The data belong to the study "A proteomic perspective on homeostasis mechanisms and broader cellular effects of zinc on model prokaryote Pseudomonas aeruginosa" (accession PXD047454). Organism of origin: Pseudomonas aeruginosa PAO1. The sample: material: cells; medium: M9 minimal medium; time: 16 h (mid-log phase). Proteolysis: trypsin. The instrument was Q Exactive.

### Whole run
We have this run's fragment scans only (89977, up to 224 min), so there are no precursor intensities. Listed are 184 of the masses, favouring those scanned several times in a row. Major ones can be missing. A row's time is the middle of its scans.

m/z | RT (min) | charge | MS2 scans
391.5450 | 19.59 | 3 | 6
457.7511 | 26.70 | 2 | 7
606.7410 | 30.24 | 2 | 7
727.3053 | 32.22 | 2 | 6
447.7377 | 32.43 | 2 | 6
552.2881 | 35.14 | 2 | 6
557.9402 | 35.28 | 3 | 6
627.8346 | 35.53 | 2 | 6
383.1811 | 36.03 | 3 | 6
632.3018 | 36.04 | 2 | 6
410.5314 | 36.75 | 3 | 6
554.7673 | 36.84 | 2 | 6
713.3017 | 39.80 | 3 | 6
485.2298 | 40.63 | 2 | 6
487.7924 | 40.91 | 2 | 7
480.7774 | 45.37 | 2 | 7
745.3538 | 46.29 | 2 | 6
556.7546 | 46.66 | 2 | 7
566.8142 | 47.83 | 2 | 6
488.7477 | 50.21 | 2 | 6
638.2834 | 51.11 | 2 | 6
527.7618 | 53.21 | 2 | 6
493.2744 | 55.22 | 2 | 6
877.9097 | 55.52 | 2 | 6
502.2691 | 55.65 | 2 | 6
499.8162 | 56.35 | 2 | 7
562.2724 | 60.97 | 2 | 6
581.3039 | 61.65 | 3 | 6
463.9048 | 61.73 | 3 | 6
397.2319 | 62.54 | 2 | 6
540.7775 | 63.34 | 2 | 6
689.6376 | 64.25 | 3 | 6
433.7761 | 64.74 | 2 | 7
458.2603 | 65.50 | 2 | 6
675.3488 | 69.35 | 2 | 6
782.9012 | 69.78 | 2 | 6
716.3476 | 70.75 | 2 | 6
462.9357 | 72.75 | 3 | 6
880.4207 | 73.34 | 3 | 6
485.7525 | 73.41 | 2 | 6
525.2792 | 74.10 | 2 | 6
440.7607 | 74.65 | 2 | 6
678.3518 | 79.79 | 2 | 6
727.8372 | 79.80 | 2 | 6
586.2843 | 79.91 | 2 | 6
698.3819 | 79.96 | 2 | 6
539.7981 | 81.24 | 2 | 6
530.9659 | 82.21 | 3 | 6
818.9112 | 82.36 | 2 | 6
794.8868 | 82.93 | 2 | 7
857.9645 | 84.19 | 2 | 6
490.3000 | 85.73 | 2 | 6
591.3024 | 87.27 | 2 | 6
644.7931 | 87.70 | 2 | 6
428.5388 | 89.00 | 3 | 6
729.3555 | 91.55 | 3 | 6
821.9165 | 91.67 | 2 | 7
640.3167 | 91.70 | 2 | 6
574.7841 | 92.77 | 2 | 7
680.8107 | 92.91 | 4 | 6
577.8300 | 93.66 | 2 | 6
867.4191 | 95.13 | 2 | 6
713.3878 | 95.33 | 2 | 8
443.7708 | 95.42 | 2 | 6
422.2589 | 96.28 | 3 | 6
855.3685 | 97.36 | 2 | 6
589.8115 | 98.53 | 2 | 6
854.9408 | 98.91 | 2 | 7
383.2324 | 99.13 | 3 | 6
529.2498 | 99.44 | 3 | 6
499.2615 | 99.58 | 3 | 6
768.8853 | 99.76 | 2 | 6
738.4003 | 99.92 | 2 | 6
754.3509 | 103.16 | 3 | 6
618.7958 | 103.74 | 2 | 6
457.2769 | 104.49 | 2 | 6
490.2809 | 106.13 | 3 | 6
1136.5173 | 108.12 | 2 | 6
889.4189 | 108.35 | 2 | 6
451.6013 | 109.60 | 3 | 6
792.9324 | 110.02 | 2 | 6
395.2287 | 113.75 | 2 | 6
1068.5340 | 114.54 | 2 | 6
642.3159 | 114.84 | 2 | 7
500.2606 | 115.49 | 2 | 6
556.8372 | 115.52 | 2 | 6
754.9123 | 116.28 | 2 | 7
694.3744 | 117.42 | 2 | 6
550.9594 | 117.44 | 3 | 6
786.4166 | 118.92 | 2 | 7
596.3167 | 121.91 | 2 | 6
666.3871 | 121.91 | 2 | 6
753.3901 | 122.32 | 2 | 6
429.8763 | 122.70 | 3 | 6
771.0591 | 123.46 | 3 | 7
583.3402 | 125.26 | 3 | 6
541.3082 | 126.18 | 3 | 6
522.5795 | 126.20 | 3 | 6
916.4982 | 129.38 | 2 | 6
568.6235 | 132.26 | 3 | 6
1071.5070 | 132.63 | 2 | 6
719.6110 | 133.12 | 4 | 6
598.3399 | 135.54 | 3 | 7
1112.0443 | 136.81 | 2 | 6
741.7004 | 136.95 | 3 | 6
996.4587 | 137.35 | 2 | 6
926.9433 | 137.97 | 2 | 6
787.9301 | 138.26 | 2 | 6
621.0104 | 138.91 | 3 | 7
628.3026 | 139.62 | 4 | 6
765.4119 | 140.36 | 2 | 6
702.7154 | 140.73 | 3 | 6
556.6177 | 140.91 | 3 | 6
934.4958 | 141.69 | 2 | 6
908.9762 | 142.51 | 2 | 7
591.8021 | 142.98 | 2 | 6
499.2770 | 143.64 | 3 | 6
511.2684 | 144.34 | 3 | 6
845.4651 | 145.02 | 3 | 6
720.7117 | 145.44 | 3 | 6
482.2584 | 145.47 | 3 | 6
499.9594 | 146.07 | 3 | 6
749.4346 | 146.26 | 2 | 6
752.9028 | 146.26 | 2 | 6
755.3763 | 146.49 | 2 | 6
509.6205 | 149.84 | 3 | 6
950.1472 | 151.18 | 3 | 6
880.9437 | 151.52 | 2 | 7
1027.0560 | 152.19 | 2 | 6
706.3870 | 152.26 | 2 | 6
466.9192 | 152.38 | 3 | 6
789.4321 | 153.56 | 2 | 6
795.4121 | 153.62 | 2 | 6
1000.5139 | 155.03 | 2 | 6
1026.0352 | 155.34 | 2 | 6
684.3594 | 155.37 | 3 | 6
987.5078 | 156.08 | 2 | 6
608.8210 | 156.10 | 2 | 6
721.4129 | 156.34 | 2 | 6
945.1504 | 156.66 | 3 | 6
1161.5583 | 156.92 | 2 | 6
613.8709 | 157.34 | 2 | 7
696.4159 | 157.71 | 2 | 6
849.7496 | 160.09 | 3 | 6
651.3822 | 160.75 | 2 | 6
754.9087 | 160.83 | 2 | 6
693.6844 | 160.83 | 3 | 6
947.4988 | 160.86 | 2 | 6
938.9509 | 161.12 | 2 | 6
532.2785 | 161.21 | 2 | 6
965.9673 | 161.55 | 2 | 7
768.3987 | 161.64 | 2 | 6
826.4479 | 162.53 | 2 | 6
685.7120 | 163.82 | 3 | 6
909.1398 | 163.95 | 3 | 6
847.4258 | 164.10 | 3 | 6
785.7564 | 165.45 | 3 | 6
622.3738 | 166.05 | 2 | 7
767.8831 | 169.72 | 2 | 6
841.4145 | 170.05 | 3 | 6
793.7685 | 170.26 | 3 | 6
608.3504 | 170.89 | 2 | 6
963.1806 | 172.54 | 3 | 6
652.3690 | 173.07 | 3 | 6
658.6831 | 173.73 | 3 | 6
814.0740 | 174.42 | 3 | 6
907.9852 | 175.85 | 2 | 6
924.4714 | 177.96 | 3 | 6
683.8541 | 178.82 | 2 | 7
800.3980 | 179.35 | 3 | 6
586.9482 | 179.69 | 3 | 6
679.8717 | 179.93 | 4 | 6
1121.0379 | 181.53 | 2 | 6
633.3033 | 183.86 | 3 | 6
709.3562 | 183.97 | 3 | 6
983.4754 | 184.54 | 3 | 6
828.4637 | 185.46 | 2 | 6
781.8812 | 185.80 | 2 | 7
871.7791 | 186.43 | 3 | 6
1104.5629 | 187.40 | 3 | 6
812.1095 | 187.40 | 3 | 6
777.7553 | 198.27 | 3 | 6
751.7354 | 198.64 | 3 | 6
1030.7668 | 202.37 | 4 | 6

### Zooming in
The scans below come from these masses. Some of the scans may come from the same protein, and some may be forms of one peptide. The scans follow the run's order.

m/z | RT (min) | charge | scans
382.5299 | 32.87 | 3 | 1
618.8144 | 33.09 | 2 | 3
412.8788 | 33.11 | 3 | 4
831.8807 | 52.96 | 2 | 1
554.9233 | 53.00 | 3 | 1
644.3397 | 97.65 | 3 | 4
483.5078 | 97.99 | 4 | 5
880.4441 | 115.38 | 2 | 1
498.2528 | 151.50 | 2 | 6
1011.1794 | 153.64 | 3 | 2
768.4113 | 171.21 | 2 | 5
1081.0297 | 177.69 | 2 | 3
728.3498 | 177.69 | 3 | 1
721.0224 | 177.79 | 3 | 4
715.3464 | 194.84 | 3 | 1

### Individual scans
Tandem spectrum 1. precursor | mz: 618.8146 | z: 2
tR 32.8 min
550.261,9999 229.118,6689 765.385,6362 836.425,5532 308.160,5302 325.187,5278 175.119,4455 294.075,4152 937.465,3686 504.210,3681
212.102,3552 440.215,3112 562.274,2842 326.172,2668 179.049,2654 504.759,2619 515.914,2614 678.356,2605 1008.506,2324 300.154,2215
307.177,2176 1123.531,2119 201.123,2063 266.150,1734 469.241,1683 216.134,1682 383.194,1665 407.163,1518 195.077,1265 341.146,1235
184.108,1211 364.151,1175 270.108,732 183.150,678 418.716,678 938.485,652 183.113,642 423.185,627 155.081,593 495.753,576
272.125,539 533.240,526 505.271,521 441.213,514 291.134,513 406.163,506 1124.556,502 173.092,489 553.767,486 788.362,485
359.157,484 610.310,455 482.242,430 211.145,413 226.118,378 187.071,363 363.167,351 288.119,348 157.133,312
Proposed peptide: IDATASKPYDR
Probability: 99%
Protein: Multidrug efflux outer membrane protein OprN (oprN, Q9I0Y7)
Fragment assignments:
| m/z | ion |
|---|---|
| 175.119 | y1 |
| 550.261 | y4 |
| 678.356 | y5 |
| 765.385 | y6 |
| 383.194 | y6++ |
| 836.425 | y7 |
| 418.716 | y7++ |
| 937.465 | y8 |
| 469.241 | y8++ |
| 1008.506 | y9 |
| 504.759 | y9++ |
| 1123.531 | y10 |
| 562.274 | y10++ |
| 229.118 | b2 |
| 300.154 | b3 |
| 533.240 | y4-NH3 |
| 495.753 | y9-H2O++ |
| 201.123 | a2 |
| 155.081 | int. AT-H2O |
| 173.092 | int. AT |
| 187.071 | int. DA |
| 216.134 | int. SK |
| 270.108 | int. DAT-H2O |
| 288.119 | int. DAT |
| 359.157 | int. DATA |

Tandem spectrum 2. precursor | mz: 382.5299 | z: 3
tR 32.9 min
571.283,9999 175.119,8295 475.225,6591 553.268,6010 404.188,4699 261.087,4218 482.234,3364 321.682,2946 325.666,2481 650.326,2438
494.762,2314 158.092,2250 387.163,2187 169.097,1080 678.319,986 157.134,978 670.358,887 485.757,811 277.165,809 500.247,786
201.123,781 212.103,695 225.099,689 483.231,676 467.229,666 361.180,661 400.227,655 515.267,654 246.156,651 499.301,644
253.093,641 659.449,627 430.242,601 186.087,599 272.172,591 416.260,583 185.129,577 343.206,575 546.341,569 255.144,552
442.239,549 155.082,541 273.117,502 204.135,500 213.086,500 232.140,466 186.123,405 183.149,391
Proposed peptide: ALRDDVANDR with an M+1 precursor
Probability: 99%
Protein: Multidrug efflux outer membrane protein OprN (oprN, Q9I0Y7)
Fragment assignments:
| m/z | ion |
|---|---|
| 175.119 | y1 |
| 404.188 | y3 |
| 475.225 | y4 |
| 185.129 | b2 |
| 571.283 | b5 |
| 670.358 | b6 |
| 158.092 | y1-NH3 |
| 273.117 | y2-NH3 |
| 387.163 | y3-NH3 |
| 553.268 | b5-H2O |
| 157.134 | a2 |
| 186.087 | int. AN |
| 500.247 | int. LRDD |

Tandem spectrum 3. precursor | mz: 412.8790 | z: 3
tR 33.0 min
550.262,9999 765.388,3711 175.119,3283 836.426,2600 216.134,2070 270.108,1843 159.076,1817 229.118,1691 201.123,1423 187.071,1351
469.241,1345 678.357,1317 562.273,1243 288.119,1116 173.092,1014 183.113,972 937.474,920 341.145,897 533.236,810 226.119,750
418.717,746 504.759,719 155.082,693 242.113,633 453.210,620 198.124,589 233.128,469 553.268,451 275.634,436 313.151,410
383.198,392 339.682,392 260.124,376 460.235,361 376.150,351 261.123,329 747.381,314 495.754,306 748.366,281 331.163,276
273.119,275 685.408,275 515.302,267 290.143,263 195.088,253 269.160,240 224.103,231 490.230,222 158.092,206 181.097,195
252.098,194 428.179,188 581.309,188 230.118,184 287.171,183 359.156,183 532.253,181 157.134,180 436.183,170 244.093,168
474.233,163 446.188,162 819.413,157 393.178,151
Same neutral mass as scan 1, at another charge and at about the same time. Recurring here: that scan's y6, y6++, y7, y7++, y8, y8++, y9++ and y10++.
Proposed peptide: IDATASKPYDR
Probability: 99%
Protein: Multidrug efflux outer membrane protein OprN (oprN, Q9I0Y7)
Fragment assignments:
| m/z | ion |
|---|---|
| 175.119 | y1 |
| 290.143 | y2 |
| 453.210 | y3 |
| 550.262 | y4 |
| 275.634 | y4++ |
| 678.357 | y5 |
| 339.682 | y5++ |
| 765.388 | y6 |
| 383.198 | y6++ |
| 836.426 | y7 |
| 418.717 | y7++ |
| 937.474 | y8 |
| 469.241 | y8++ |
| 504.759 | y9++ |
| 562.273 | y10++ |
| 229.118 | b2 |
| 158.092 | y1-NH3 |
| 273.119 | y2-NH3 |
| 436.183 | y3-NH3 |
| 532.253 | y4-H2O |
| 533.236 | y4-NH3 |
| 747.381 | y6-H2O |
| 748.366 | y6-NH3 |
| 460.235 | y8-H2O++ |
| 495.754 | y9-H2O++ |
| 553.268 | y10-H2O++ |
| 201.123 | a2 |
| 155.082 | int. AT-H2O |
| 159.076 | int. AS |
| 173.092 | int. AT |
| 187.071 | int. DA |
| 198.124 | int. SK-H2O |
| 216.134 | int. SK |
| 233.128 | int. PY-CO |
| 242.113 | int. TAS-H2O |
| 260.124 | int. TAS |
| 261.123 | int. PY |
| 269.160 | int. ASK-H2O |
| 270.108 | int. DAT-H2O |
| 287.171 | int. ASK |
| 288.119 | int. DAT |
| 331.163 | int. ATAS |
| 359.156 | int. DATA |
| 376.150 | int. PYD |

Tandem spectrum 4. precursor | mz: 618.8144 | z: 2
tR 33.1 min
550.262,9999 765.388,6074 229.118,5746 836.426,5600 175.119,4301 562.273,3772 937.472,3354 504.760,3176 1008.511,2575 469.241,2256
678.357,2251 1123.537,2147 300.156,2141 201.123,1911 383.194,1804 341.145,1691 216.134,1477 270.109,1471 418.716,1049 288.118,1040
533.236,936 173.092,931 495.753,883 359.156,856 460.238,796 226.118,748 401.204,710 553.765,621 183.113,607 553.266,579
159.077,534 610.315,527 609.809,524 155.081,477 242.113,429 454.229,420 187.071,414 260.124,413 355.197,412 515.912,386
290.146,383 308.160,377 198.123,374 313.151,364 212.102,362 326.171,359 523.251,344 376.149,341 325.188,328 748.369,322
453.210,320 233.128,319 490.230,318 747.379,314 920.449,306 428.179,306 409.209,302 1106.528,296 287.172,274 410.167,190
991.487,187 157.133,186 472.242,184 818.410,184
Same precursor as scan 1 and at about the same time. Recurring here: scan 1's y7, y7++, y8, y8++, y9, y9++, y10 and y10++.
Proposed peptide: IDATASKPYDR
Probability: 99%
Protein: Multidrug efflux outer membrane protein OprN (oprN, Q9I0Y7)
Fragment assignments:
| m/z | ion |
|---|---|
| 175.119 | y1 |
| 290.146 | y2 |
| 453.210 | y3 |
| 550.262 | y4 |
| 678.357 | y5 |
| 765.388 | y6 |
| 383.194 | y6++ |
| 836.426 | y7 |
| 418.716 | y7++ |
| 937.472 | y8 |
| 469.241 | y8++ |
| 1008.511 | y9 |
| 504.760 | y9++ |
| 1123.537 | y10 |
| 562.273 | y10++ |
| 229.118 | b2 |
| 300.156 | b3 |
| 401.204 | b4 |
| 472.242 | b5 |
| 533.236 | y4-NH3 |
| 747.379 | y6-H2O |
| 748.369 | y6-NH3 |
| 818.410 | y7-H2O |
| 920.449 | y8-NH3 |
| 460.238 | y8-H2O++ |
| 991.487 | y9-NH3 |
| 495.753 | y9-H2O++ |
| 553.266 | y10-H2O++ |
| 454.229 | b5-H2O |
| 523.251 | b10-NH3++ |
| 201.123 | a2 |
| 609.809 | precursor-H2O++ |
| 155.081 | int. AT-H2O |
| 159.077 | int. AS |
| 173.092 | int. AT |
| 187.071 | int. DA |
| 198.123 | int. SK-H2O |
| 216.134 | int. SK |
| 242.113 | int. TAS-H2O |
| 260.124 | int. TAS |
| 270.109 | int. DAT-H2O |
| 287.172 | int. ASK |
| 288.118 | int. DAT |
| 359.156 | int. DATA |
| 376.149 | int. PYD |
| 553.765 | y10-H2O++ iso1 |
| 610.315 | precursor-H2O++ iso1 |

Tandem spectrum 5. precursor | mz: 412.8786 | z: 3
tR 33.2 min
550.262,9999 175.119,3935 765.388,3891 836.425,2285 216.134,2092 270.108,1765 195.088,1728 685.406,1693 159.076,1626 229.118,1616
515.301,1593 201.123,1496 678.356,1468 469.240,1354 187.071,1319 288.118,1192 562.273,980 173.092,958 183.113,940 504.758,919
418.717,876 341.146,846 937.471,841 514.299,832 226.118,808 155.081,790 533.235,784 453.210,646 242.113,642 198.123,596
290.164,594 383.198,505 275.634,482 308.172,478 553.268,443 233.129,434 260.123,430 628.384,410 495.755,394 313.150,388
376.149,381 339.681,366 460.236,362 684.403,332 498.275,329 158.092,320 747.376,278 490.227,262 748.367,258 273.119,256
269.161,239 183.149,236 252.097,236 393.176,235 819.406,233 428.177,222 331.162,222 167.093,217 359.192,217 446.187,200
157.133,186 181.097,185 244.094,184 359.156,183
Same neutral mass as scan 4, at another charge and at about the same time. The peaks in common include that scan's y6, y6++, y7, y7++, y8, y8++, y9++ and y10++.
Proposed peptide: IDATASKPYDR
Probability: 99%
Protein: Multidrug efflux outer membrane protein OprN (oprN, Q9I0Y7)
Fragment assignments:
| m/z | ion |
|---|---|
| 175.119 | y1 |
| 453.210 | y3 |
| 550.262 | y4 |
| 275.634 | y4++ |
| 678.356 | y5 |
| 339.681 | y5++ |
| 765.388 | y6 |
| 383.198 | y6++ |
| 836.425 | y7 |
| 418.717 | y7++ |
| 937.471 | y8 |
| 469.240 | y8++ |
| 504.758 | y9++ |
| 562.273 | y10++ |
| 229.118 | b2 |
| 158.092 | y1-NH3 |
| 273.119 | y2-NH3 |
| 533.235 | y4-NH3 |
| 747.376 | y6-H2O |
| 748.367 | y6-NH3 |
| 819.406 | y7-NH3 |
| 460.236 | y8-H2O++ |
| 495.755 | y9-H2O++ |
| 553.268 | y10-H2O++ |
| 201.123 | a2 |
| 155.081 | int. AT-H2O |
| 159.076 | int. AS |
| 173.092 | int. AT |
| 187.071 | int. DA |
| 198.123 | int. SK-H2O |
| 216.134 | int. SK |
| 242.113 | int. TAS-H2O |
| 260.123 | int. TAS |
| 270.108 | int. DAT-H2O |
| 288.118 | int. DAT |
| 331.162 | int. ATAS |
| 359.156 | int. DATA |
| 376.149 | int. PYD |

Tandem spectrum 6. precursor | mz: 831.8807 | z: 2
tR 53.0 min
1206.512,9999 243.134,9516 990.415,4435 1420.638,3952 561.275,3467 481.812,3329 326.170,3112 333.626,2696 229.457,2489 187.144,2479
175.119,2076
Proposed peptide: IETLSENEGEHGGYK
Probability: 90%
Protein: Peptide chain release factor 1 (prfA, P42806)
Fragment assignments:
| m/z | ion |
|---|---|
| 561.275 | y5 |
| 990.415 | y9 |
| 1206.512 | y11 |
| 1420.638 | y13 |
| 243.134 | b2 |
| 326.170 | b3-H2O |

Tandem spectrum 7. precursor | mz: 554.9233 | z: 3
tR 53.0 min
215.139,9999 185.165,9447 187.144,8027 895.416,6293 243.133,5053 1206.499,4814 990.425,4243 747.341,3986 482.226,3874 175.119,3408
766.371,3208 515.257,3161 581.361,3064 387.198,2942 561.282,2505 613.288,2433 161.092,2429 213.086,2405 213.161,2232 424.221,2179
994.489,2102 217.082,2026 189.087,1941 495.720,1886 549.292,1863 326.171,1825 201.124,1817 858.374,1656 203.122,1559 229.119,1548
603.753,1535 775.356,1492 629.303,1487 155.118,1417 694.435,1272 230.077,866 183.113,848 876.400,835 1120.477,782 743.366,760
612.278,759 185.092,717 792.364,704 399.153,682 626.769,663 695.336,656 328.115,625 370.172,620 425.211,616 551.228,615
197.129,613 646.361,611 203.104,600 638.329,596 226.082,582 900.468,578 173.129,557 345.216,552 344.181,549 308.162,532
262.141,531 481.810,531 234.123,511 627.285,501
The same neutral mass as scan 6, in a different charge state and at about the same time. Shared peaks include scan 6's b2, y5, y9 and y11.
Proposed peptide: IETLSENEGEHGGYK
Probability: 99%
Protein: Peptide chain release factor 1 (prfA, P42806)
Fragment assignments:
| m/z | ion |
|---|---|
| 424.221 | y4 |
| 561.282 | y5 |
| 747.341 | y7 |
| 990.425 | y9 |
| 495.720 | y9++ |
| 1206.499 | y11 |
| 603.753 | y11++ |
| 243.133 | b2 |
| 344.181 | b3 |
| 858.374 | y8-H2O |
| 551.228 | y10-H2O++ |
| 326.171 | b3-H2O |
| 215.139 | a2 |

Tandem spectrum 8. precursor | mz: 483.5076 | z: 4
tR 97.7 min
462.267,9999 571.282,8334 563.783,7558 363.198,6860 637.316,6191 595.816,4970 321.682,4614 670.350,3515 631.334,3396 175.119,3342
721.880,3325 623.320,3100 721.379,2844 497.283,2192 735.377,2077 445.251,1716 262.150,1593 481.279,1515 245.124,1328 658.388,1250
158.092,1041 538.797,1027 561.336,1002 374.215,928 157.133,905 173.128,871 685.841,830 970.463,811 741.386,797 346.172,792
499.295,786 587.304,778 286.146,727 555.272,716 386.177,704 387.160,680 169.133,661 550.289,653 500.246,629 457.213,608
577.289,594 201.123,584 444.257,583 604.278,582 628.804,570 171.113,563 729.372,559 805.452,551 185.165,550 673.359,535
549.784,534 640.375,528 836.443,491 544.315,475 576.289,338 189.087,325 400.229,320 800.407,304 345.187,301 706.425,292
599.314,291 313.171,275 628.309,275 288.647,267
Proposed peptide: ALRDDVANDRFPVVTSR
Probability: 99%
Protein: Multidrug efflux outer membrane protein OprN (oprN, Q9I0Y7)
Fragment assignments:
| m/z | ion |
|---|---|
| 175.119 | y1 |
| 262.150 | y2 |
| 363.198 | y3 |
| 462.267 | y4 |
| 561.336 | y5 |
| 658.388 | y6 |
| 805.452 | y7 |
| 481.279 | y8++ |
| 538.797 | y9++ |
| 595.816 | y10++ |
| 631.334 | y11++ |
| 571.282 | b5 |
| 286.146 | b5++ |
| 670.350 | b6 |
| 741.386 | b7 |
| 970.463 | b9 |
| 563.783 | b10++ |
| 637.316 | b11++ |
| 685.841 | b12++ |
| 735.377 | b13++ |
| 158.092 | y1-NH3 |
| 245.124 | y2-NH3 |
| 345.187 | y3-H2O |
| 346.172 | y3-NH3 |
| 444.257 | y4-H2O |
| 640.375 | y6-H2O |
| 587.304 | y10-NH3++ |
| 729.372 | y13-H2O++ |
| 555.272 | b10-NH3++ |
| 628.309 | b11-H2O++ |
| 628.804 | b11-NH3++ |
| 157.133 | a2 |
| 171.113 | int. VA |
| 173.128 | int. VT-CO |
| 189.087 | int. TS |
| 201.123 | int. VT |
| 386.177 | int. NDR |
| 387.160 | int. RDD |
| 457.213 | int. ANDR |
| 500.246 | int. LRDD |

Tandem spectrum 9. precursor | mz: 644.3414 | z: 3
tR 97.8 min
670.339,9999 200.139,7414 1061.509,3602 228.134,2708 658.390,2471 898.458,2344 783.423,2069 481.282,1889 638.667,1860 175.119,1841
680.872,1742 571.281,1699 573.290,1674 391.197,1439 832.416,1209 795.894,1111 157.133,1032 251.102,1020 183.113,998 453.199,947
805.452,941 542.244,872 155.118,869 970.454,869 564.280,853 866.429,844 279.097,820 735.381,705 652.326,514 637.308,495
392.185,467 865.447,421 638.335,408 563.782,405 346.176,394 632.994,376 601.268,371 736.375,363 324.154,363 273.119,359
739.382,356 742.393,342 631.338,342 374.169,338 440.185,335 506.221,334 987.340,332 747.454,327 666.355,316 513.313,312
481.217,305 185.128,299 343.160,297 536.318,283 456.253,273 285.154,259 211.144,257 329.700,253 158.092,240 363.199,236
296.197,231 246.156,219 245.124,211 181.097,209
The same neutral mass as scan 8, in a different charge state and at about the same time. The peaks in common include scan 8's b11++, b13++, y1, y3, y6, y7, y8++ and y11++.
Proposed peptide: ALRDDVANDRFPVVTSR
Probability: 99%
Protein: Multidrug efflux outer membrane protein OprN (oprN, Q9I0Y7)
Fragment assignments:
| m/z | ion |
|---|---|
| 175.119 | y1 |
| 363.199 | y3 |
| 658.390 | y6 |
| 329.700 | y6++ |
| 805.452 | y7 |
| 481.282 | y8++ |
| 631.338 | y11++ |
| 680.872 | y12++ |
| 795.894 | y14++ |
| 185.128 | b2 |
| 456.253 | b4 |
| 571.281 | b5 |
| 670.339 | b6 |
| 970.454 | b9 |
| 563.782 | b10++ |
| 637.308 | b11++ |
| 735.381 | b13++ |
| 158.092 | y1-NH3 |
| 245.124 | y2-NH3 |
| 346.176 | y3-NH3 |
| 865.447 | y15-NH3++ |
| 157.133 | a2 |
| 638.335 | precursor-H2O+++ |
| 638.667 | precursor-NH3+++ |
| 285.154 | int. VAN |
| 296.197 | int. PVV |

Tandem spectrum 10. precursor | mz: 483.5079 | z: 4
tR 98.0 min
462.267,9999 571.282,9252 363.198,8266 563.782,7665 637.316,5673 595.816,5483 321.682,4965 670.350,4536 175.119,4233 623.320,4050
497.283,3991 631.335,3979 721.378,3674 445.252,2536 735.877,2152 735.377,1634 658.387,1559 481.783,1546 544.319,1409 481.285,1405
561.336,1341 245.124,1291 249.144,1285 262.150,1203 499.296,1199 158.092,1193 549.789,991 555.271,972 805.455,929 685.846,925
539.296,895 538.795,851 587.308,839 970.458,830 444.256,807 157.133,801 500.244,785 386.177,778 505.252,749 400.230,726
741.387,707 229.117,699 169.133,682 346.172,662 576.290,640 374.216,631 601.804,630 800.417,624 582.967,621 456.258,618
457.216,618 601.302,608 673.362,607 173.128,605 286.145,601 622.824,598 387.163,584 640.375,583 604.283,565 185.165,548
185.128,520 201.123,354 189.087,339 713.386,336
Same neutral mass as scan 9, at another charge and at about the same time. The peaks in common include scan 9's b11++, b13++, y1, y3, y6, y7, y8++ and y11++.
Proposed peptide: ALRDDVANDRFPVVTSR
Probability: 99%
Protein: Multidrug efflux outer membrane protein OprN (oprN, Q9I0Y7)
Fragment assignments:
| m/z | ion |
|---|---|
| 175.119 | y1 |
| 262.150 | y2 |
| 363.198 | y3 |
| 462.267 | y4 |
| 561.336 | y5 |
| 658.387 | y6 |
| 805.455 | y7 |
| 481.285 | y8++ |
| 538.795 | y9++ |
| 595.816 | y10++ |
| 631.335 | y11++ |
| 582.967 | y15+++ |
| 185.128 | b2 |
| 456.258 | b4 |
| 571.282 | b5 |
| 286.145 | b5++ |
| 670.350 | b6 |
| 741.387 | b7 |
| 970.458 | b9 |
| 563.782 | b10++ |
| 637.316 | b11++ |
| 685.846 | b12++ |
| 735.377 | b13++ |
| 158.092 | y1-NH3 |
| 245.124 | y2-NH3 |
| 346.172 | y3-NH3 |
| 444.256 | y4-H2O |
| 640.375 | y6-H2O |
| 587.308 | y10-NH3++ |
| 622.824 | y11-NH3++ |
| 555.271 | b10-NH3++ |
| 157.133 | a2 |
| 173.128 | int. VT-CO |
| 189.087 | int. TS |
| 201.123 | int. VT |
| 386.177 | int. NDR |
| 387.163 | int. RDD |
| 457.216 | int. ANDR |
| 500.244 | int. LRDD |
| 481.783 | y8++ iso1 |
| 539.296 | y9++ iso1 |
| 735.877 | b13++ iso1 |

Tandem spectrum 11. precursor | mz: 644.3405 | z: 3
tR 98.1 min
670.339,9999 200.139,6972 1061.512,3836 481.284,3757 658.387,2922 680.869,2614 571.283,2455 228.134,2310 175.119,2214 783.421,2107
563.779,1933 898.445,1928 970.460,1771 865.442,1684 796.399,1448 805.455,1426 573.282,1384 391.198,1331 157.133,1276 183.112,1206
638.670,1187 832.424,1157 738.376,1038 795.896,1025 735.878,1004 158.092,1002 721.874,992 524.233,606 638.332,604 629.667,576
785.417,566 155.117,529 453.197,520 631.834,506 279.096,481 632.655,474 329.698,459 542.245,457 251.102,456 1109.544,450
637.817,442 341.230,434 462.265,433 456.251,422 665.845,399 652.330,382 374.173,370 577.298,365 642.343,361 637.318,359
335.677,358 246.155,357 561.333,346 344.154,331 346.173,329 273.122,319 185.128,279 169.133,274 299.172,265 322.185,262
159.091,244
Same neutral mass as scan 8, in a different charge state and at about the same time. The peaks in common include that scan's b10++, b11++, y1, y4, y5, y6, y7 and y8++.
Proposed peptide: ALRDDVANDRFPVVTSR
Probability: 99%
Protein: Multidrug efflux outer membrane protein OprN (oprN, Q9I0Y7)
Fragment assignments:
| m/z | ion |
|---|---|
| 175.119 | y1 |
| 462.265 | y4 |
| 561.333 | y5 |
| 658.387 | y6 |
| 329.698 | y6++ |
| 805.455 | y7 |
| 481.284 | y8++ |
| 680.869 | y12++ |
| 738.376 | y13++ |
| 795.896 | y14++ |
| 185.128 | b2 |
| 341.230 | b3 |
| 456.251 | b4 |
| 571.283 | b5 |
| 335.677 | b6++ |
| 970.460 | b9 |
| 563.779 | b10++ |
| 637.318 | b11++ |
| 158.092 | y1-NH3 |
| 346.173 | y3-NH3 |
| 865.442 | y15-NH3++ |
| 652.330 | b6-H2O |
| 1109.544 | b10-NH3 |
| 157.133 | a2 |
| 638.332 | precursor-H2O+++ |
| 638.670 | precursor-NH3+++ |
| 637.817 | b11++ iso1 |
| 796.399 | y14++ iso1 |

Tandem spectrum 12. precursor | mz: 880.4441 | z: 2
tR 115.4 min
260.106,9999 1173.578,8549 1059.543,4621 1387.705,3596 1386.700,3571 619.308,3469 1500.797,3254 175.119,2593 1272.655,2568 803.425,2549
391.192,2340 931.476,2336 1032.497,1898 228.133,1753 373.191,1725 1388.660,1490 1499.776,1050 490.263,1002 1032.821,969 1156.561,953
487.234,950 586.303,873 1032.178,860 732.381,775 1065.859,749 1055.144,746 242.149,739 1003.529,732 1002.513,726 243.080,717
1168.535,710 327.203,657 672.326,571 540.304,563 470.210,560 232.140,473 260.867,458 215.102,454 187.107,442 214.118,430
Proposed peptide: MQLNVNGAQAIEVSER with an M+1 precursor
Probability: 90%
Protein: Large ribosomal subunit protein uL4 (rplD, Q9HWD6)
Fragment assignments:
| m/z | ion |
|---|---|
| 175.119 | y1 |
| 391.192 | y3 |
| 490.263 | y4 |
| 619.308 | y5 |
| 732.381 | y6 |
| 803.425 | y7 |
| 931.476 | y8 |
| 1002.513 | y9 |
| 1059.543 | y10 |
| 1173.578 | y11 |
| 1272.655 | y12 |
| 1386.700 | y13 |
| 1499.776 | y14 |
| 260.106 | b2 |
| 373.191 | b3 |
| 487.234 | b4 |
| 586.303 | b5 |
| 1156.561 | y11-NH3 |
| 243.080 | b2-NH3 |
| 470.210 | b4-NH3 |
| 187.107 | int. VS |
| 214.118 | int. NV |
| 228.133 | int. LN |
| 242.149 | int. QL |
| 327.203 | int. LNV |
| 1387.705 | y13 iso1 |

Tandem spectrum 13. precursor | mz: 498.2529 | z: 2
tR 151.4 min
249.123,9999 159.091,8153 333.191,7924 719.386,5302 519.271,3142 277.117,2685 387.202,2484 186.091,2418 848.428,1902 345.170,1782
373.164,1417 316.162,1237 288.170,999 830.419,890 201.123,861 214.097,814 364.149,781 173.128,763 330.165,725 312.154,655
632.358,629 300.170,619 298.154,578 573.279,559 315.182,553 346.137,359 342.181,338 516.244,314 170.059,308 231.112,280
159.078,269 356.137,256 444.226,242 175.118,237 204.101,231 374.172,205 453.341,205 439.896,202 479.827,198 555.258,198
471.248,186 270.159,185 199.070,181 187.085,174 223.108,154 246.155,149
Proposed peptide: FESLWWK
Probability: 99%
Protein: Multidrug efflux outer membrane protein OprN (oprN, Q9I0Y7)
Fragment assignments:
| m/z | ion |
|---|---|
| 333.191 | y2 |
| 519.271 | y3 |
| 632.358 | y4 |
| 719.386 | y5 |
| 848.428 | y6 |
| 277.117 | b2 |
| 364.149 | b3 |
| 315.182 | y2-H2O |
| 316.162 | y2-NH3 |
| 830.419 | y6-H2O |
| 346.137 | b3-H2O |
| 249.123 | a2 |
| 173.128 | int. SL-CO |
| 201.123 | int. SL |
| 300.170 | int. LW |
| 312.154 | int. ESL-H2O |
| 330.165 | int. ESL |
| 345.170 | int. WW-CO |
| 373.164 | int. WW |
| 387.202 | int. SLW |
| 516.244 | int. ESLW |
| 573.279 | int. SLWW |
| 159.091 | W immonium |

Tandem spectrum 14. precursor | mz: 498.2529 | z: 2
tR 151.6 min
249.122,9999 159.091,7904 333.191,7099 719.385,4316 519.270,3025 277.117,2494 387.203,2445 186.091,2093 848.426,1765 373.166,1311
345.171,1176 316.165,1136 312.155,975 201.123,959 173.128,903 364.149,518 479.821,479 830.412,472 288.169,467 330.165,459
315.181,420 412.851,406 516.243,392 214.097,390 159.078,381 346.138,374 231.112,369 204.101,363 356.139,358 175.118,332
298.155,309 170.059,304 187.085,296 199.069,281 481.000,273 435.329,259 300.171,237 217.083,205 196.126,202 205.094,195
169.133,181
Same precursor as scan 13 and at about the same time. The peaks in common include that scan's b2, b3, y2, y3, y5 and y6.
Proposed peptide: FESLWWK
Probability: 99%
Protein: Multidrug efflux outer membrane protein OprN (oprN, Q9I0Y7)
Fragment assignments:
| m/z | ion |
|---|---|
| 333.191 | y2 |
| 519.270 | y3 |
| 719.385 | y5 |
| 848.426 | y6 |
| 277.117 | b2 |
| 364.149 | b3 |
| 315.181 | y2-H2O |
| 316.165 | y2-NH3 |
| 830.412 | y6-H2O |
| 346.138 | b3-H2O |
| 249.122 | a2 |
| 173.128 | int. SL-CO |
| 199.069 | int. ES-H2O |
| 201.123 | int. SL |
| 217.083 | int. ES |
| 300.171 | int. LW |
| 312.155 | int. ESL-H2O |
| 330.165 | int. ESL |
| 345.171 | int. WW-CO |
| 373.166 | int. WW |
| 387.203 | int. SLW |
| 516.243 | int. ESLW |
| 159.091 | W immonium |

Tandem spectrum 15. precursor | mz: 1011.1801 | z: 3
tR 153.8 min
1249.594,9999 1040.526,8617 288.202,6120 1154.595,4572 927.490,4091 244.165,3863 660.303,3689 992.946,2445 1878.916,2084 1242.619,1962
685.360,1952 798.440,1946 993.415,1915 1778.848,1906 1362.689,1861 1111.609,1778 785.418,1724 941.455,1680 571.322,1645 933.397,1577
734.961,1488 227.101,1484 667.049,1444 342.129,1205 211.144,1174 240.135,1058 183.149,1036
Proposed peptide: IHTSAC[+57.0215]TVAVLPEPDEQAAIEINPADLR with an M+1 precursor
Probability: 90%
Protein: Peptide chain release factor 1 (prfA, P42806)
Fragment assignments:
| m/z | ion |
|---|---|
| 288.202 | y2 |
| 571.322 | y5 |
| 685.360 | y6 |
| 798.440 | y7 |
| 927.490 | y8 |
| 1111.609 | y10 |
| 941.455 | b9 |
| 1040.526 | b10 |
| 342.129 | int. EPD |

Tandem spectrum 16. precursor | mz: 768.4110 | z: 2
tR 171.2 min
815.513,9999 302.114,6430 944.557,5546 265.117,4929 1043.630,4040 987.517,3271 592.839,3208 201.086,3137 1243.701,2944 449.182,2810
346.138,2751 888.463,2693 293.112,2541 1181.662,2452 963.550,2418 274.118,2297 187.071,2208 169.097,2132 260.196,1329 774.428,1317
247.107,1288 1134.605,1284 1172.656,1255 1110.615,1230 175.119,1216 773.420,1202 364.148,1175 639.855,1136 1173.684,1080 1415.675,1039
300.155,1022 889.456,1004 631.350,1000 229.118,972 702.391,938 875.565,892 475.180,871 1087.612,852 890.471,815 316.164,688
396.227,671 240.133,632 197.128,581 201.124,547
Proposed peptide: EYAEVEPVILAFR
Probability: 99%
Protein: Peptide chain release factor 1 (prfA, P42806)
Fragment assignments:
| m/z | ion |
|---|---|
| 175.119 | y1 |
| 815.513 | y7 |
| 944.557 | y8 |
| 1043.630 | y9 |
| 1172.656 | y10 |
| 1243.701 | y11 |
| 293.112 | b2 |
| 364.148 | b3 |
| 346.138 | b3-H2O |
| 475.180 | b4-H2O |
| 265.117 | a2 |
| 197.128 | int. PV |
| 201.086 | int. AE |
| 201.124 | int. EV-CO |
| 229.118 | int. EV |
| 300.155 | int. AEV |

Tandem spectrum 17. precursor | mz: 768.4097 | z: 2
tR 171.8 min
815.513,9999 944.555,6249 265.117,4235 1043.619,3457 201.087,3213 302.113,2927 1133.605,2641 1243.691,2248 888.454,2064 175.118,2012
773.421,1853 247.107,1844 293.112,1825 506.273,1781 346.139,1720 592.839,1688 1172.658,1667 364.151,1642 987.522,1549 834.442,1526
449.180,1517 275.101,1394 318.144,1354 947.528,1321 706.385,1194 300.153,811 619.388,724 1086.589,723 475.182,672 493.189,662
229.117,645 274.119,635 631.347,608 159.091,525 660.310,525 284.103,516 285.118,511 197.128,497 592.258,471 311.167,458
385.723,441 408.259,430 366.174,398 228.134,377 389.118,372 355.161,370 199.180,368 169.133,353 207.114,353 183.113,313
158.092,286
The same precursor as scan 16. Recurring here: scan 16's b2, b3, y1, y7, y8, y9, y10 and y11.
Proposed peptide: EYAEVEPVILAFR
Probability: 99%
Protein: Peptide chain release factor 1 (prfA, P42806)
Fragment assignments:
| m/z | ion |
|---|---|
| 175.118 | y1 |
| 619.388 | y5 |
| 815.513 | y7 |
| 408.259 | y7++ |
| 944.555 | y8 |
| 1043.619 | y9 |
| 1172.658 | y10 |
| 1243.691 | y11 |
| 293.112 | b2 |
| 364.151 | b3 |
| 493.189 | b4 |
| 592.258 | b5 |
| 158.092 | y1-NH3 |
| 275.101 | b2-H2O |
| 346.139 | b3-H2O |
| 475.182 | b4-H2O |
| 265.117 | a2 |
| 169.133 | int. PV-CO |
| 197.128 | int. PV |
| 201.087 | int. AE |
| 229.117 | int. EV |
| 300.153 | int. AEV |

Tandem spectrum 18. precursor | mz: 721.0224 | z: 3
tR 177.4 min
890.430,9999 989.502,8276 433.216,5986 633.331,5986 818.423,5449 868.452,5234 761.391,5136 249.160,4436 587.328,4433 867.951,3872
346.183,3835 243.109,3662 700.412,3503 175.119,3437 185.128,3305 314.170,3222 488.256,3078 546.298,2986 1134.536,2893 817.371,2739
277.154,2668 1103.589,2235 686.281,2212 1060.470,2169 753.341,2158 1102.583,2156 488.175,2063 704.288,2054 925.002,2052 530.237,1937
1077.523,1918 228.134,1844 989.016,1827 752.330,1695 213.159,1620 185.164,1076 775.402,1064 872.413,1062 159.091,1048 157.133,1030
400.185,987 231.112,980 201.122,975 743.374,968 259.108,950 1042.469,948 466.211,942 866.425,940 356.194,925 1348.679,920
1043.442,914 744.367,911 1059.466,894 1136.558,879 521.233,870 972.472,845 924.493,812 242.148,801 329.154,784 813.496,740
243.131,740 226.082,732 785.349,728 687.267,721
Proposed peptide: QFDDPTLNQLVEQSLSGNR
Probability: 99%
Protein: Multidrug efflux outer membrane protein OprN (oprN, Q9I0Y7)
Fragment assignments:
| m/z | ion |
|---|---|
| 175.119 | y1 |
| 346.183 | y3 |
| 433.216 | y4 |
| 546.298 | y5 |
| 633.331 | y6 |
| 761.391 | y7 |
| 890.430 | y8 |
| 989.502 | y9 |
| 1102.583 | y10 |
| 704.288 | b6 |
| 817.371 | b7 |
| 1059.466 | b9 |
| 329.154 | y3-NH3 |
| 743.374 | y7-H2O |
| 744.367 | y7-NH3 |
| 872.413 | y8-H2O |
| 972.472 | y9-NH3 |
| 259.108 | b2-NH3 |
| 488.175 | b4-H2O |
| 686.281 | b6-H2O |
| 687.267 | b6-NH3 |
| 185.164 | int. LV-CO |
| 201.122 | int. SL |
| 213.159 | int. LV |
| 228.134 | int. LN |
| 242.148 | int. QL |
| 243.109 | int. NQ |
| 356.194 | int. LNQ |
| 1103.589 | y10 iso1 |

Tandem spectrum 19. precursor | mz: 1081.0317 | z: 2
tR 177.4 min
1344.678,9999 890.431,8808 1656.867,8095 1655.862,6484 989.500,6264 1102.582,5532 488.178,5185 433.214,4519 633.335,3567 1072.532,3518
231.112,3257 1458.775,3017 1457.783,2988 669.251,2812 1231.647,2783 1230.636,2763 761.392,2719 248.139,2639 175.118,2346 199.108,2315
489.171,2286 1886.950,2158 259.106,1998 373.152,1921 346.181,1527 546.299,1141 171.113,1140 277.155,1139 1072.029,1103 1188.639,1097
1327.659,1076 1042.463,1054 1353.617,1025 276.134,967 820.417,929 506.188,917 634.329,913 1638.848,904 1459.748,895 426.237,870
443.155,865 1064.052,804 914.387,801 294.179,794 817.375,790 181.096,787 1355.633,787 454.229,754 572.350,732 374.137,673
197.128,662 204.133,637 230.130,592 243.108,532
The same neutral mass as scan 18, at another charge and at about the same time. The peaks in common include scan 18's y3, y4, y5, y6, y7, y8, y9 and y10.
Proposed peptide: QFDDPTLNQLVEQSLSGNR
Probability: 99%
Protein: Multidrug efflux outer membrane protein OprN (oprN, Q9I0Y7)
Fragment assignments:
| m/z | ion |
|---|---|
| 175.118 | y1 |
| 346.181 | y3 |
| 433.214 | y4 |
| 546.299 | y5 |
| 633.335 | y6 |
| 761.392 | y7 |
| 890.431 | y8 |
| 989.500 | y9 |
| 1102.582 | y10 |
| 1230.636 | y11 |
| 1344.678 | y12 |
| 1457.783 | y13 |
| 1655.862 | y15 |
| 276.134 | b2 |
| 506.188 | b4 |
| 817.375 | b7 |
| 1327.659 | y12-NH3 |
| 1638.848 | y15-NH3 |
| 259.106 | b2-NH3 |
| 373.152 | b3-H2O |
| 374.137 | b3-NH3 |
| 488.178 | b4-H2O |
| 914.387 | b8-NH3 |
| 1042.463 | b9-NH3 |
| 248.139 | a2 |
| 1072.029 | precursor-H2O++ |
| 1072.532 | precursor-NH3++ |
| 171.113 | int. PT-CO |
| 181.096 | int. PT-H2O |
| 199.108 | int. PT |
| 243.108 | int. NQ |
| 426.237 | int. PTLN |
| 1231.647 | y11 iso1 |
| 1458.775 | y13 iso1 |
| 1656.867 | y15 iso1 |

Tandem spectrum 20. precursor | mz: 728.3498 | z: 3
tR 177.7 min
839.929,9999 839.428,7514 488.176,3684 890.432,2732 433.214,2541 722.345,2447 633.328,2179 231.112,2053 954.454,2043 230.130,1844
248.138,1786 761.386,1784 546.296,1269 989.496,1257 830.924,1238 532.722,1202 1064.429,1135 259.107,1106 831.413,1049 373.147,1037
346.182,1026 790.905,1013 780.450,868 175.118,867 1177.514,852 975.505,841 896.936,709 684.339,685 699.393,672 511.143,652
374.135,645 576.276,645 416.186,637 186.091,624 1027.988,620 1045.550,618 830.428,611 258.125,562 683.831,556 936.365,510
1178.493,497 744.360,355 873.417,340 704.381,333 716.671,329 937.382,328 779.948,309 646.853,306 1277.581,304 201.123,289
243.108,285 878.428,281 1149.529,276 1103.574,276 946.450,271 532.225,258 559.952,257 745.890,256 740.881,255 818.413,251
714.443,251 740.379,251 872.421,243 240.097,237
Proposed peptide: unknown

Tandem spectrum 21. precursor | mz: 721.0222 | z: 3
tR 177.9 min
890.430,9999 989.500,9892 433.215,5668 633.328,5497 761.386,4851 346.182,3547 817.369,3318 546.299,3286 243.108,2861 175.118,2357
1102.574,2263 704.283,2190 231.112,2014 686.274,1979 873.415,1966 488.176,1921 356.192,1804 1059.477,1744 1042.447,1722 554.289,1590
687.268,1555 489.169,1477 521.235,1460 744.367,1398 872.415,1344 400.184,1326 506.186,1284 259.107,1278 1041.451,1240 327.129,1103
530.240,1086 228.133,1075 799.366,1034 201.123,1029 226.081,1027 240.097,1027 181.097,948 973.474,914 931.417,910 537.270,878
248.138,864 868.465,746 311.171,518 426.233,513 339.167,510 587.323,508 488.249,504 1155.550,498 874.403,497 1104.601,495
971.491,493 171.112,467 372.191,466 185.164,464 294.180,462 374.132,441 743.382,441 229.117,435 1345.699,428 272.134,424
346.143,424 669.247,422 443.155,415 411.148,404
Same precursor as scan 18. Recurring here: that scan's y3, y4, y5, y6, y7, y8, y9 and y10.
Proposed peptide: QFDDPTLNQLVEQSLSGNR
Probability: 99%
Protein: Multidrug efflux outer membrane protein OprN (oprN, Q9I0Y7)
Fragment assignments:
| m/z | ion |
|---|---|
| 175.118 | y1 |
| 346.182 | y3 |
| 433.215 | y4 |
| 546.299 | y5 |
| 633.328 | y6 |
| 761.386 | y7 |
| 890.430 | y8 |
| 989.500 | y9 |
| 1102.574 | y10 |
| 506.186 | b4 |
| 704.283 | b6 |
| 817.369 | b7 |
| 931.417 | b8 |
| 1059.477 | b9 |
| 272.134 | y2-NH3 |
| 743.382 | y7-H2O |
| 744.367 | y7-NH3 |
| 372.191 | y7-H2O++ |
| 872.415 | y8-H2O |
| 873.415 | y8-NH3 |
| 971.491 | y9-H2O |
| 259.107 | b2-NH3 |
| 374.132 | b3-NH3 |
| 488.176 | b4-H2O |
| 686.274 | b6-H2O |
| 687.268 | b6-NH3 |
| 799.366 | b7-H2O |
| 1041.451 | b9-H2O |
| 1042.447 | b9-NH3 |
| 248.138 | a2 |
| 201.123 | int. SL |
| 228.133 | int. LN |
| 229.117 | int. VE |
| 243.108 | int. NQ |
| 356.192 | int. LNQ |
| 426.233 | int. PTLN |
| 554.289 | int. PTLNQ |

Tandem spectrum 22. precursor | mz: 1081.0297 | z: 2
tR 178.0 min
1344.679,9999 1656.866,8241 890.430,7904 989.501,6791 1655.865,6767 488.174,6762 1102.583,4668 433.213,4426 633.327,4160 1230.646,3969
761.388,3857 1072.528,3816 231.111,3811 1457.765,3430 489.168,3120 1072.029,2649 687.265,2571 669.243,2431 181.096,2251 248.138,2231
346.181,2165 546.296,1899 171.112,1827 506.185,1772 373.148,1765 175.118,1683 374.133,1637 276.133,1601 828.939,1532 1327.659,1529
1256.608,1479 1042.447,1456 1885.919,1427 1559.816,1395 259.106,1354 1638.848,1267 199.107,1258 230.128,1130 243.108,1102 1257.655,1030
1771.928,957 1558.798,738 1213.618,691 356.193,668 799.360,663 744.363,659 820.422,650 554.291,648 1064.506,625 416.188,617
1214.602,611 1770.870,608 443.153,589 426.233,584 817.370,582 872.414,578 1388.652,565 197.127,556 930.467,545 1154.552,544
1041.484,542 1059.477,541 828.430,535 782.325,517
The same neutral mass as scan 21, in a different charge state and at about the same time. Recurring here: that scan's y3, y4, y5, y6, y7, y8, y9 and y10.
Proposed peptide: QFDDPTLNQLVEQSLSGNR
Probability: 99%
Protein: Multidrug efflux outer membrane protein OprN (oprN, Q9I0Y7)
Fragment assignments:
| m/z | ion |
|---|---|
| 175.118 | y1 |
| 346.181 | y3 |
| 433.213 | y4 |
| 546.296 | y5 |
| 633.327 | y6 |
| 761.388 | y7 |
| 890.430 | y8 |
| 989.501 | y9 |
| 1102.583 | y10 |
| 1230.646 | y11 |
| 1344.679 | y12 |
| 1457.765 | y13 |
| 1558.798 | y14 |
| 1655.865 | y15 |
| 828.430 | y15++ |
| 1885.919 | y17 |
| 276.133 | b2 |
| 506.185 | b4 |
| 817.370 | b7 |
| 1059.477 | b9 |
| 416.188 | y4-NH3 |
| 744.363 | y7-NH3 |
| 872.414 | y8-H2O |
| 1213.618 | y11-NH3 |
| 1327.659 | y12-NH3 |
| 1638.848 | y15-NH3 |
| 259.106 | b2-NH3 |
| 373.148 | b3-H2O |
| 374.133 | b3-NH3 |
| 488.174 | b4-H2O |
| 687.265 | b6-NH3 |
| 799.360 | b7-H2O |
| 1042.447 | b9-NH3 |
| 1154.552 | b10-H2O |
| 248.138 | a2 |
| 1072.029 | precursor-H2O++ |
| 171.112 | int. PT-CO |
| 181.096 | int. PT-H2O |
| 199.107 | int. PT |
| 243.108 | int. NQ |
| 356.193 | int. LNQ |
| 426.233 | int. PTLN |
| 554.291 | int. PTLNQ |
| 1072.528 | precursor-H2O++ iso1 |
| 1656.866 | y15 iso1 |

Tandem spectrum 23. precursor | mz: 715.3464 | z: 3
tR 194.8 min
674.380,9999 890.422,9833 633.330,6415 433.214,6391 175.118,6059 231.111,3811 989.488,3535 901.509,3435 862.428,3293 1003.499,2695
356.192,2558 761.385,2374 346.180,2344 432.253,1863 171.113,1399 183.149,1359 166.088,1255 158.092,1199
Against scan 21, this peptide measures about 17.03 Da lighter. Shared peaks include that scan's y1, y3, y4, y6, y7, y8 and y9.
Proposed peptide: [-17.0265]-QFDDPTLNQLVEQSLSGNR
Probability: 90%
Protein: Multidrug efflux outer membrane protein OprN (oprN, Q9I0Y7)
Fragment assignments:
| m/z | ion |
|---|---|
| 175.118 | y1 |
| 346.180 | y3 |
| 433.214 | y4 |
| 633.330 | y6 |
| 761.385 | y7 |
| 890.422 | y8 |
| 989.488 | y9 |
| 158.092 | y1-NH3 |
| 231.111 | a2 |
| 356.192 | int. LNQ |

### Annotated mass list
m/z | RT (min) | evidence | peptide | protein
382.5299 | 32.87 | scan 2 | ALRDDVANDR with an M+1 precursor | oprN
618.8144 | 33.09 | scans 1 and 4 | IDATASKPYDR | oprN
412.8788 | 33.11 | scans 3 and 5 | IDATASKPYDR | oprN
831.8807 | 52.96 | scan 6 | IETLSENEGEHGGYK | prfA
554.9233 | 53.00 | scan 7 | IETLSENEGEHGGYK | prfA
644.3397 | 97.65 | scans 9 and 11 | ALRDDVANDRFPVVTSR | oprN
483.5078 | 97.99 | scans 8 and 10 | ALRDDVANDRFPVVTSR | oprN
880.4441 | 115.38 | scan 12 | MQLNVNGAQAIEVSER with an M+1 precursor | rplD
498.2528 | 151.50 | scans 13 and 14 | FESLWWK | oprN
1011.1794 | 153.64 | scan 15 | IHTSAC[+57.0215]TVAVLPEPDEQAAIEINPADLR with an M+1 precursor | prfA
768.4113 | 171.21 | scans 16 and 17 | EYAEVEPVILAFR | prfA
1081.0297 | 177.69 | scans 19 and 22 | QFDDPTLNQLVEQSLSGNR | oprN
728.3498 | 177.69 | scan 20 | unknown | -
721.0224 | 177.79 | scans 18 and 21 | QFDDPTLNQLVEQSLSGNR | oprN
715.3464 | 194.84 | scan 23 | [-17.0265]-QFDDPTLNQLVEQSLSGNR | oprN

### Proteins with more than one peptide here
- Scans 1, 2, 3, 4, 5, 8, 9, 10, 11, 13, 14, 18, 19, 21, 22 and 23: 5 peptides of Multidrug efflux outer membrane protein OprN (oprN, Q9I0Y7). These scans cover residues 42-52, 55-80 and 94-110 of its 472 residues.
- Scans 6, 7, 15, 16 and 17: 3 peptides of Peptide chain release factor 1 (prfA, P42806). These scans cover residues 41-53, 148-162 and 198-225 of its 360 residues.